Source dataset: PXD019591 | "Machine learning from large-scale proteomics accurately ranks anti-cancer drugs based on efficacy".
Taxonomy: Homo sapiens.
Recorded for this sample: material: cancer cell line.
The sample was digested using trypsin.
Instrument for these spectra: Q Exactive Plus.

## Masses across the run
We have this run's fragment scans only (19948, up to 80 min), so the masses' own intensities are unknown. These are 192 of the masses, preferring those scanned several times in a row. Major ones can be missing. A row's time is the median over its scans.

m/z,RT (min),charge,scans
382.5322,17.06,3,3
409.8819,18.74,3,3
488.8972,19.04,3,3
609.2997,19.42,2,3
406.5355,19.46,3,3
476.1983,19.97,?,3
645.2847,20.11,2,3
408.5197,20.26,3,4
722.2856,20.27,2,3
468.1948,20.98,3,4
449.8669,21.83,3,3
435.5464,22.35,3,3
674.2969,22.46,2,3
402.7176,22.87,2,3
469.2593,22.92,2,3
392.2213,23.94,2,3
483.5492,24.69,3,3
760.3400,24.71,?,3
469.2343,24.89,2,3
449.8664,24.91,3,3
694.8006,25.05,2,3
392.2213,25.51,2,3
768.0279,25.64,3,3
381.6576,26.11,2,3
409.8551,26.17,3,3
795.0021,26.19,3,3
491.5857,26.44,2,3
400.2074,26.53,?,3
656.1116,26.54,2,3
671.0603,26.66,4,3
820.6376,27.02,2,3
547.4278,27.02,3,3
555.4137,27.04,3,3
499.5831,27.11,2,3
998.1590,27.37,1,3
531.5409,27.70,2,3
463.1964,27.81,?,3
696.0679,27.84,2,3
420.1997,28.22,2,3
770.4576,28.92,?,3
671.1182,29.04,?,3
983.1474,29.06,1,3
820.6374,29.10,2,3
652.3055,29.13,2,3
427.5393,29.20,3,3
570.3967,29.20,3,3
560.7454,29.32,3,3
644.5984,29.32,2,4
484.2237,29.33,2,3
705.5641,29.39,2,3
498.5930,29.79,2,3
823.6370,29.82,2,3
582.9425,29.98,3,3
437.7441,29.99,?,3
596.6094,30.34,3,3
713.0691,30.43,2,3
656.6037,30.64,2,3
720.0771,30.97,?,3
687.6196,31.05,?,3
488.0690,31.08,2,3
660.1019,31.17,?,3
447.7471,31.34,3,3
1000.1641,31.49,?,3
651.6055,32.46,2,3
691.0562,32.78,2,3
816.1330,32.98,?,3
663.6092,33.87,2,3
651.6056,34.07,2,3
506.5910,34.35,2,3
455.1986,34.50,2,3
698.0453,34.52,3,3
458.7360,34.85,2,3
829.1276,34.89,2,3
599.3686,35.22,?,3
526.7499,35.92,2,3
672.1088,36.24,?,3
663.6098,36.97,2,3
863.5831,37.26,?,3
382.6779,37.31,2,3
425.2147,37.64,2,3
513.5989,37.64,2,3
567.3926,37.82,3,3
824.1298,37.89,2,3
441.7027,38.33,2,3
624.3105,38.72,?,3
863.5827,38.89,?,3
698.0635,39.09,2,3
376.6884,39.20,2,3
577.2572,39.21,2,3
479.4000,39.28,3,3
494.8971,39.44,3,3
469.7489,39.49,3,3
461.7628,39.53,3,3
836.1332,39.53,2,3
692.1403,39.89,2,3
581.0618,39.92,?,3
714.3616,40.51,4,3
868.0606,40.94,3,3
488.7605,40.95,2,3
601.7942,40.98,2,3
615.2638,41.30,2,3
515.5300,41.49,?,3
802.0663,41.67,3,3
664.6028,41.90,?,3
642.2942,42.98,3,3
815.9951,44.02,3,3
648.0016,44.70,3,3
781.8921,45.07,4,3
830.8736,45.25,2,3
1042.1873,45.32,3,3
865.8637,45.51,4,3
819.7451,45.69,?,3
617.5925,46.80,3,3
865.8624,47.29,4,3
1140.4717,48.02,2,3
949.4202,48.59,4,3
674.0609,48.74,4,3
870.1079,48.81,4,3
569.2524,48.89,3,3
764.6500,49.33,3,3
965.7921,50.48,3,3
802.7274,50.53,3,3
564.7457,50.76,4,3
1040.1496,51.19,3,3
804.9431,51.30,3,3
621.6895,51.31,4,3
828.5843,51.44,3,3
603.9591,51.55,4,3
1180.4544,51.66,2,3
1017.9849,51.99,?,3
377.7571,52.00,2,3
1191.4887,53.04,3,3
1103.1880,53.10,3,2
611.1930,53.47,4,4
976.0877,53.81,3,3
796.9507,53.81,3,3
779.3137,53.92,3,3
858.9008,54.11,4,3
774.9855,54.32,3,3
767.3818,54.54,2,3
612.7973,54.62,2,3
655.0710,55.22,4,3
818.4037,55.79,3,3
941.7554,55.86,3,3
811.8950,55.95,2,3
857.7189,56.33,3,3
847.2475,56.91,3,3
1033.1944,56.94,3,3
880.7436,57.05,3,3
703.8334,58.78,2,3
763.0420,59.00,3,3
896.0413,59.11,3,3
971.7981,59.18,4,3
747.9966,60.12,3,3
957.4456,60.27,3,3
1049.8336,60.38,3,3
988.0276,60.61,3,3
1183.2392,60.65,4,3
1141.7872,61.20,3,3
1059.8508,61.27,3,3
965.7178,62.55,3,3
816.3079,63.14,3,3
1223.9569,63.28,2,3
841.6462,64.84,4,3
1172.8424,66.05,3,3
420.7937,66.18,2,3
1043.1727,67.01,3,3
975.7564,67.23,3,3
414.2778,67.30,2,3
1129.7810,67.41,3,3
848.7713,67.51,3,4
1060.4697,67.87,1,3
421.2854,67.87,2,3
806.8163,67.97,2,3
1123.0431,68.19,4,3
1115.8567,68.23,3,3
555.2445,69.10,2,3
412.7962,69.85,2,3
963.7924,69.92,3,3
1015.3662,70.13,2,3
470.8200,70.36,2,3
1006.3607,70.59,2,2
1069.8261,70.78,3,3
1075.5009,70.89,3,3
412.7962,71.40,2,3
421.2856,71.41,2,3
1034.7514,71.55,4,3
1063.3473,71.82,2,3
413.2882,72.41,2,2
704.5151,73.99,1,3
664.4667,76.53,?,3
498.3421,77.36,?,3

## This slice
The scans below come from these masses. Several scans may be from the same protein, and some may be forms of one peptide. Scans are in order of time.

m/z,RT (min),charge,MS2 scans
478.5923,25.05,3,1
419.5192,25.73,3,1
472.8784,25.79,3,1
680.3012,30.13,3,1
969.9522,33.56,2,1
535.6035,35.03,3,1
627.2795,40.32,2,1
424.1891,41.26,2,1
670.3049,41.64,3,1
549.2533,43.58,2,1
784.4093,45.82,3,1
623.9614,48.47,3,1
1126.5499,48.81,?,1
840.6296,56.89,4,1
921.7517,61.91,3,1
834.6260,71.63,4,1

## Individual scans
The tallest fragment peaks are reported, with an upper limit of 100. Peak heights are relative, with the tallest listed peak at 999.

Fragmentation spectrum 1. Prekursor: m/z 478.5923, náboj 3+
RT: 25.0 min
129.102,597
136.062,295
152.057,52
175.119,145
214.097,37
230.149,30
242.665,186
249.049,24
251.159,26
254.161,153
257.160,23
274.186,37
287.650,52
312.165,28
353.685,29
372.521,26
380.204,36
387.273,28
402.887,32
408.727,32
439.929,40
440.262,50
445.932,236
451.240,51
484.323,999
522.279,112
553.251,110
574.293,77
Labelled peaks: 484.32 = y4 | 445.93 = precursor-98(3+) | 242.67 = y4(2+) | 254.16 = b2 | 175.12 = y1 | 522.28 = b6-98 | 451.24 = b5-98 | 274.19 = y2 | 380.20 = b4-98 | 230.15 = internal TK | 312.17 = b7-98(2+) | 387.27 = y3 | 257.16 = y2-17
Leading candidate: RPGS[Phospho]AATTKPIVR (confidence 0.95)
From: Centrosomal protein of 131 kDa (CEP131, Q9UPN4)

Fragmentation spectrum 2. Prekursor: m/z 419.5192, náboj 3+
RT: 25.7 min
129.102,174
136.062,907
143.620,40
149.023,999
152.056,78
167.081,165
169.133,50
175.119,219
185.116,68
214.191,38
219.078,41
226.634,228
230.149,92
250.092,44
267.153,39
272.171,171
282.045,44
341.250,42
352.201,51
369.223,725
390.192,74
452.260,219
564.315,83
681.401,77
Labelled peaks: 369.22 = y3 | 226.63 = y4-98(2+) | 175.12 = y1 | 452.26 = y4-98 | 272.17 = y2 | 230.15 = internal TK | 681.40 = y6-98 | 390.19 = y6(2+) | 185.12 = y3(2+) | 352.20 = y3-17 | 282.05 = b2
Leading candidate: NS[Phospho]PVTKT[Phospho]PPR (confidence 0.98)
From: Eukaryotic translation initiation factor 4E-binding protein 1 (EIF4EBP1, Q13541)

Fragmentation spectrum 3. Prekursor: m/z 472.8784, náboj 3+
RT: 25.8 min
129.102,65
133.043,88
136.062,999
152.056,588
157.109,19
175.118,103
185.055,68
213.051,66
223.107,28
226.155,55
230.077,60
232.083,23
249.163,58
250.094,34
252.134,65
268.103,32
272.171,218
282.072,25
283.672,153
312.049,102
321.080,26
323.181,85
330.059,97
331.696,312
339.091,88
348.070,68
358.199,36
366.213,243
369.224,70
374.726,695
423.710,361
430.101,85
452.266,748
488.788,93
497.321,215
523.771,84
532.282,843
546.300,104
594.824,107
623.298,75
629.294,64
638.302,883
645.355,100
Labelled peaks: 532.28 = y9(2+) | 452.27 = y8(2+) | 331.70 = y5(2+) | 272.17 = y2 | 175.12 = y1 | 645.36 = y5-17 | 133.04 = immonium C(cam) | 323.18 = y5-17(2+) | 523.77 = y9-17(2+) | 157.11 = y1-18
Leading candidate: AS[Phospho]DC[Carbamidomethyl]GLAPHRPR (confidence 0.90)
From: SH2 domain-containing protein 5 (SH2D5, Q6ZV89)

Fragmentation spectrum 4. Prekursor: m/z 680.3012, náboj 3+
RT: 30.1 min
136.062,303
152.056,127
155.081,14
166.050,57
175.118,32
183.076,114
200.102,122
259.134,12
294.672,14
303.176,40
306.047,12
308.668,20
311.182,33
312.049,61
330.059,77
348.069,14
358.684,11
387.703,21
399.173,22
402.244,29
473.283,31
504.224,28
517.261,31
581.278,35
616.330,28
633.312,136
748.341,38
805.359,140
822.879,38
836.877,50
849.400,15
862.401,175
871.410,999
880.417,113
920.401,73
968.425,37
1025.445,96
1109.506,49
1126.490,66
Labelled peaks: 871.41 = y17-98(2+) | 805.36 = y8 | 633.31 = y6 | 200.10 = b2 | 183.08 = b2-17 | 1025.45 = y10 | 920.40 = y17(2+) | 1126.49 = y11 | 303.18 = y3 | 748.34 = y7 | 822.88 = y16-98(2+) | 968.43 = y9 | 311.18 = internal PGR | 175.12 = y1 | 473.28 = y5 | 402.24 = y4 | 504.22 = y10-18(2+) | 155.08 = internal PG | 358.68 = b7-98(2+)
Leading candidate: AQPGRHS[Phospho]VTGYGDC[Carbamidomethyl]AVGAR (confidence 0.98)
From: LIM domain-containing protein ajuba (AJUBA, Q96IF1)

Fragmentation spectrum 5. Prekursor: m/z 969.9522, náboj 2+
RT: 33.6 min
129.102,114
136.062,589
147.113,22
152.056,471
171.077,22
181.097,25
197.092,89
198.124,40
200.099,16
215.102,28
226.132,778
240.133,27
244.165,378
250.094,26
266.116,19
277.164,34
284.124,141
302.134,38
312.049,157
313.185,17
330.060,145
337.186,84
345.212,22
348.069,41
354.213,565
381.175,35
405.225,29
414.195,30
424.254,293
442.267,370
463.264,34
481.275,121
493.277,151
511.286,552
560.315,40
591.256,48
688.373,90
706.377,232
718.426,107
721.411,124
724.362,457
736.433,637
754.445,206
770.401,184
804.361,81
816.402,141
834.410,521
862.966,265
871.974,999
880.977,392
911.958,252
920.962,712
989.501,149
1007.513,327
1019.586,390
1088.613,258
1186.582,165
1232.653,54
Labelled peaks: 920.96 = precursor-98(2+) | 736.43 = y7-98 | 354.21 = internal PQK | 511.29 = y5-98 | 834.41 = y7 | 724.36 = b7-98 | 1019.59 = y10-98 | 244.17 = y2 | 442.27 = y4 | 1007.51 = b10-98 | 424.25 = y4-18 | 770.40 = y14-98(2+) | 1186.58 = y11-98 | 284.12 = b3-18 | 816.40 = y7-18 | 129.10 = y1-18 | 197.09 = b2-18 | 1232.65 = b12-98 | 591.26 = y5-18 | 302.13 = b3 | 381.18 = b4-18 | 414.20 = internal TSPQ | 215.10 = b2 | 147.11 = y1 | 345.21 = y3
Leading candidate: [Acetyl]-ATSPQKS[Phospho]PSVPKS[Phospho]PTPK (confidence 0.99)
From: Alpha-parvin (PARVA, Q9NVD7)

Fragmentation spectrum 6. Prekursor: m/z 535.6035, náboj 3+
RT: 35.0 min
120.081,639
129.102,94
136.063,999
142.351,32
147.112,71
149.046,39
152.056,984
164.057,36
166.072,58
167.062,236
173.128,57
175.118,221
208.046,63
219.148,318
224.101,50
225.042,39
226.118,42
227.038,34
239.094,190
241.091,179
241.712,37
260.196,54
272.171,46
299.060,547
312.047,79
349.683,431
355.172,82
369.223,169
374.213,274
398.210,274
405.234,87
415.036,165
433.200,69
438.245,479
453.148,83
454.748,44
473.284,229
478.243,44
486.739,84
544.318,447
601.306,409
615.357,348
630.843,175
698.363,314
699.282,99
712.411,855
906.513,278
Labelled peaks: 712.41 = y7 | 120.08 = immonium F | 544.32 = y5 | 349.68 = b6-98(2+) | 601.31 = b5-98 | 615.36 = y6 | 219.15 = a2 | 698.36 = b6-98 | 906.51 = y9 | 398.21 = b7-98(2+) | 374.21 = y3 | 473.28 = y4 | 175.12 = y1 | 630.84 = y12-98(2+) | 699.28 = b5 | 405.23 = y8(2+) | 453.15 = internal DRT[Phospho]
Leading candidate: FVDRT[Phospho]PPPAAVAQR (confidence 0.99)
From: Tight junction-associated protein 1 (TJAP1, Q5JTD0)

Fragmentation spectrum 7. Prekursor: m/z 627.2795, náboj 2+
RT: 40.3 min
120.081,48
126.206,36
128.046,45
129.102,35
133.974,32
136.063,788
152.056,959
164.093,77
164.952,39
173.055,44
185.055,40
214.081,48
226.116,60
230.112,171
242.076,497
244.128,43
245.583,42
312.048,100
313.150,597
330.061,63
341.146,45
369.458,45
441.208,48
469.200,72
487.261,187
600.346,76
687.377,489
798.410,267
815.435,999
Labelled peaks: 313.15 = b3 | 226.12 = b2 | 441.21 = b5
Leading candidate: QPSGAES[Phospho]GTLAR (confidence 0.75); or QPSGAESGT[Phospho]LAR (confidence 0.05)
From: Transient receptor potential cation channel subfamily V member 5 (TRPV5, Q9NQA5)

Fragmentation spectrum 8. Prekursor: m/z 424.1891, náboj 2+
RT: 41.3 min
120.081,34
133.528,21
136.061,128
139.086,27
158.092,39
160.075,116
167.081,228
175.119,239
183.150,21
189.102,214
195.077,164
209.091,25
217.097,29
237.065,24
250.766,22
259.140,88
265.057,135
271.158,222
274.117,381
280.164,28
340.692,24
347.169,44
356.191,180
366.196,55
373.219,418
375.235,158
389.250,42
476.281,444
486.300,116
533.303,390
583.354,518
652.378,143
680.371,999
Labelled peaks: no assignments
Leading candidate: none found

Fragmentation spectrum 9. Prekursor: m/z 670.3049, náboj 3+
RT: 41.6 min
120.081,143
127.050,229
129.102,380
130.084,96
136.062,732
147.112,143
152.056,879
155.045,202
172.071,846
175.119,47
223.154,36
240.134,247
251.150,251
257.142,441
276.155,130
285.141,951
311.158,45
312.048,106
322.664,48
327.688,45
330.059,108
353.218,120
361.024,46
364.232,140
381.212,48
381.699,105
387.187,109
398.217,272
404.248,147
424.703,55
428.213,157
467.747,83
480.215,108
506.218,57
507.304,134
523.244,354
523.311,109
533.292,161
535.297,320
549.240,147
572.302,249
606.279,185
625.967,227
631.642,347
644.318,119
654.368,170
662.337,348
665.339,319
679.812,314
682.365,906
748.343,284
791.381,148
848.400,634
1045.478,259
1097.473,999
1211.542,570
Labelled peaks: 682.37 = b6 | 172.07 = b2 | 848.40 = y7 | 129.10 = y1-18 | 523.24 = y9-98(2+) | 662.34 = y5 | 535.30 = b5 | 665.34 = b6-17 | 398.22 = internal LHF | 1045.48 = y9-98 | 155.05 = b2-17 | 654.37 = a6 | 533.29 = y4 | 791.38 = y6 | 404.25 = y3 | 147.11 = y1 | 120.08 = immonium F | 364.23 = internal LLH | 507.30 = a5 | 276.16 = y2 | 644.32 = y5-18 | 387.19 = y6-18(2+) | 480.22 = y8-17(2+) | 381.70 = b7-17(2+) | 130.08 = y1-17 | 424.70 = y7(2+) | 322.66 = y5-18(2+) | 381.21 = b4-17
Leading candidate: GNLLHFPSS[Phospho]QGEEEKEK (confidence 0.90); or GNLLHFPS[Phospho]SQGEEEKEK (confidence 0.05)
From: TP53-binding protein 1 (TP53BP1, Q12888)

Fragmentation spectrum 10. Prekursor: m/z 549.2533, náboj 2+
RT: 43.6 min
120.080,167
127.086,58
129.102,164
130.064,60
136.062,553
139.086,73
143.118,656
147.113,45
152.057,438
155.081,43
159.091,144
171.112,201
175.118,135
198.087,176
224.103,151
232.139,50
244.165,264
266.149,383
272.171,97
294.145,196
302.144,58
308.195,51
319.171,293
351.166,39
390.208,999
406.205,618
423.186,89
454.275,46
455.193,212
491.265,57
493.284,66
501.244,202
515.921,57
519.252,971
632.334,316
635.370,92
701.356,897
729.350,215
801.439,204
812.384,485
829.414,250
Labelled peaks: 390.21 = y4 | 519.25 = y5 | 701.36 = y7-98 | 143.12 = a2 | 632.33 = y6 | 319.17 = y3 | 829.41 = y8-98 | 455.19 = y8-18(2+) | 501.24 = y5-18 | 171.11 = b2 | 175.12 = y1 | 302.14 = y3-17 | 232.14 = y2
Leading candidate: GLQS[Phospho]LEASGR (confidence 0.99)
From: Target of Myb1 membrane trafficking protein (TOM1, O60784)

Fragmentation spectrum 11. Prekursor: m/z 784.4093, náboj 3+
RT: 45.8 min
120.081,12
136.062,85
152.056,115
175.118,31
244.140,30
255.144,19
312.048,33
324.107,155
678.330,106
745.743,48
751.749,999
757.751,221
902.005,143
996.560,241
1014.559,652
Labelled peaks: 751.75 = precursor-98(3+) | 1014.56 = y21(2+) | 996.56 = y10 | 324.11 = b2 | 902.01 = y19(2+) | 678.33 = b13(2+) | 175.12 = y1 | 255.14 = y2-17 | 120.08 = immonium F
Leading candidate: RS[Phospho]PQPARPGSAAVPGAAFAPIPR (confidence 0.55)
From: Isoform 2 of Synaptopodin (SYNPO, Q8N3V7-2), if the peptide is right

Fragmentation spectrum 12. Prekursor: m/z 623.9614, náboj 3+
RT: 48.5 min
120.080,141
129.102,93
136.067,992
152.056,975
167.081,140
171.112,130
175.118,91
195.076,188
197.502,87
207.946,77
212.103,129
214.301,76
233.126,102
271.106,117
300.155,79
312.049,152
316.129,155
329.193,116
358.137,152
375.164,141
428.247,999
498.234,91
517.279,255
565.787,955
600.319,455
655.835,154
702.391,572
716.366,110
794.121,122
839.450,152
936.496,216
Labelled peaks: 702.39 = y6 | 600.32 = y11-98(2+) | 517.28 = y9(2+) | 936.50 = y8 | 195.08 = b2-17 | 358.14 = b3-17 | 839.45 = y7 | 375.16 = b3 | 212.10 = b2 | 329.19 = y3 | 175.12 = y1
Leading candidate: NPYPTPS[Phospho]PPHPLYPGR (confidence 0.98)
From: Tight junction-associated protein 1 (TJAP1, Q5JTD0)

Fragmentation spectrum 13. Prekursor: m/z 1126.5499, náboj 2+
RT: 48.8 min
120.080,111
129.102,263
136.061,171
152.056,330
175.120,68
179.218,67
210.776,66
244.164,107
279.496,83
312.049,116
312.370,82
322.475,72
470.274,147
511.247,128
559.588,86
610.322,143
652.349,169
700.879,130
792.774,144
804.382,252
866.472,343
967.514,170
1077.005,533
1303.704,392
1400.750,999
Labelled peaks: 1400.75 = y14 | 1303.70 = y13 | 866.47 = y8 | 967.51 = y9 | 652.35 = y13(2+) | 470.27 = y4 | 610.32 = b7-98 | 700.88 = y14(2+) | 511.25 = b6-98 | 175.12 = y1
Leading candidate: GS[Phospho]LAEAVGSPPPAATPTPTPPTR (confidence 0.65); or GSLAEAVGS[Phospho]PPPAATPTPTPPTR (confidence 0.20)
From: Epsin-1 (EPN1, Q9Y6I3)

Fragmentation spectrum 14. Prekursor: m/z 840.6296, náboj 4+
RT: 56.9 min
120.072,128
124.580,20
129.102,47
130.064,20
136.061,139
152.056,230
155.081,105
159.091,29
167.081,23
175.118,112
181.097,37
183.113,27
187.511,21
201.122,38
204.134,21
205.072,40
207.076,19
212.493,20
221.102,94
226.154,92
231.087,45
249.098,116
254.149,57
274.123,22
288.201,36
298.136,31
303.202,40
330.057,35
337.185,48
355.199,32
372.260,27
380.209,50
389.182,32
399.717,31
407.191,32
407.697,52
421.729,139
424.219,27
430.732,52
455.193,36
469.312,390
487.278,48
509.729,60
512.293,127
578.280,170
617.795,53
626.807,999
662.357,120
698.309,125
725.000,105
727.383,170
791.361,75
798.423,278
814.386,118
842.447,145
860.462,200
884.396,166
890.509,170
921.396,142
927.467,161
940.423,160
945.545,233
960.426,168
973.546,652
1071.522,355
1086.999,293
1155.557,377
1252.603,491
Labelled peaks: 626.81 = y11(2+) | 973.55 = b9-98 | 1252.60 = y11 | 1155.56 = y10 | 1071.52 = b9 | 798.42 = y7 | 860.46 = b8-98 | 578.28 = y10(2+) | 727.38 = y6 | 884.40 = y16(2+) | 927.47 = y8 | 940.42 = b8-18 | 512.29 = y4 | 662.36 = b6-98 | 175.12 = y1 | 155.08 = internal PG | 254.15 = internal PGV | 430.73 = b8-98(2+) | 380.21 = b7-98(2+) | 487.28 = b9-98(2+) | 201.12 = internal VT | 181.10 = b2-98 | 455.19 = internal EPPM | 288.20 = y2 | 355.20 = internal PGVT | 399.72 = y7(2+) | 183.11 = internal VT-18
Leading candidate: T[Phospho]PPRDLPTIPGVTS[Phospho]PSSDEPPMEASQSHLR (confidence 0.75); or T[Phospho]PPRDLPTIPGVT[Phospho]SPSSDEPPMEASQSHLR (confidence 0.10)
From: Eukaryotic translation initiation factor 4E-binding protein 1 (EIF4EBP1, Q13541)

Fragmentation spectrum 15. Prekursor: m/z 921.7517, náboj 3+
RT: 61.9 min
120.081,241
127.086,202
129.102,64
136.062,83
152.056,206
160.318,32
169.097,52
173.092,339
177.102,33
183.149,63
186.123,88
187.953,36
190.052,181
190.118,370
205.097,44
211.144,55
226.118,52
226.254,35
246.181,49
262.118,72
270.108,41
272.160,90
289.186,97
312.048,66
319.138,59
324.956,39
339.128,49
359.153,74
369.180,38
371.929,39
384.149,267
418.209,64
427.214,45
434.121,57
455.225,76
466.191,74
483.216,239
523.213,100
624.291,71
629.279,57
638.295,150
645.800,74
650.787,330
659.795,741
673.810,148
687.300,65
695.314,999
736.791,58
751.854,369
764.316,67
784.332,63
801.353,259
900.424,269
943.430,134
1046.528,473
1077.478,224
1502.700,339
Labelled peaks: no assignments
Leading candidate: no peptide assigned

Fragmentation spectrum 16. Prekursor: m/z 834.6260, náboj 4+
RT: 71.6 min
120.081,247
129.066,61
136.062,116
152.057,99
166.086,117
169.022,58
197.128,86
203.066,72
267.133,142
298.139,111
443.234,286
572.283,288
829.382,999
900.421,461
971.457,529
Labelled peaks: 829.38 = y9 | 971.46 = y11 | 900.42 = y10 | 572.28 = y6 | 443.23 = y5 | 120.08 = immonium F | 298.14 = b3-18 | 203.07 = b2 | 129.07 = internal AG
Leading candidate: DSLGDFIEHYAQLGPSS[Phospho]PEQLAAGAEEGGGPR (confidence 0.40); or DSLGDFIEHYAQLGPS[Phospho]SPEQLAAGAEEGGGPR (confidence 0.10); or DSLGDFIEHY[Phospho]AQLGPSSPEQLAAGAEEGGGPR (confidence 0.05)
From: Transcriptional regulator protein Pur-beta (PURB, Q96QR8), if the peptide is right

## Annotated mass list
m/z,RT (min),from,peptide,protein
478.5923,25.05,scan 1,RPGS[Phospho]AATTKPIVR,CEP131
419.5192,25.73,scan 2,NS[Phospho]PVTKT[Phospho]PPR,EIF4EBP1
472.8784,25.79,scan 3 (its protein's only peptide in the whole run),AS[Phospho]DC[Carbamidomethyl]GLAPHRPR,SH2D5 (rests on one peptide)
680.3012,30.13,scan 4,AQPGRHS[Phospho]VTGYGDC[Carbamidomethyl]AVGAR,AJUBA
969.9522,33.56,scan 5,[Acetyl]-ATSPQKS[Phospho]PSVPKS[Phospho]PTPK,PARVA
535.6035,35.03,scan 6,FVDRT[Phospho]PPPAAVAQR,TJAP1
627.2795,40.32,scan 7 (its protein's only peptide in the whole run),QPSGAES[Phospho]GTLAR (site uncertain),TRPV5 (rests on one peptide)
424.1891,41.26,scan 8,no label,-
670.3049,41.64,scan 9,GNLLHFPSS[Phospho]QGEEEKEK (site uncertain),TP53BP1
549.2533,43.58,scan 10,GLQS[Phospho]LEASGR,TOM1
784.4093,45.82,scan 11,RS[Phospho]PQPARPGSAAVPGAAFAPIPR (uncertain),"SYNPO, if the peptide is right"
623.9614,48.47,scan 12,NPYPTPS[Phospho]PPHPLYPGR,TJAP1
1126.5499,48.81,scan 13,GS[Phospho]LAEAVGSPPPAATPTPTPPTR (site uncertain),EPN1
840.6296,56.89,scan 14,T[Phospho]PPRDLPTIPGVTS[Phospho]PSSDEPPMEASQSHLR (site uncertain),EIF4EBP1
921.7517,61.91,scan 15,no label,-
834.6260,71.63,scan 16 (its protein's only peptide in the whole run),DSLGDFIEHYAQLGPSS[Phospho]PEQLAAGAEEGGGPR (only a guess),"PURB, if the peptide is right (rests on one peptide)"

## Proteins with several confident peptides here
- Scans 2 and 14: 2 peptides of Eukaryotic translation initiation factor 4E-binding protein 1 (EIF4EBP1, Q13541). These scans cover residues 64-99 of its 118 residues.
- Scans 6 and 12: 2 peptides of Tight junction-associated protein 1 (TJAP1, Q5JTD0). These scans cover residues 314-329 and 418-431 of its 557 residues.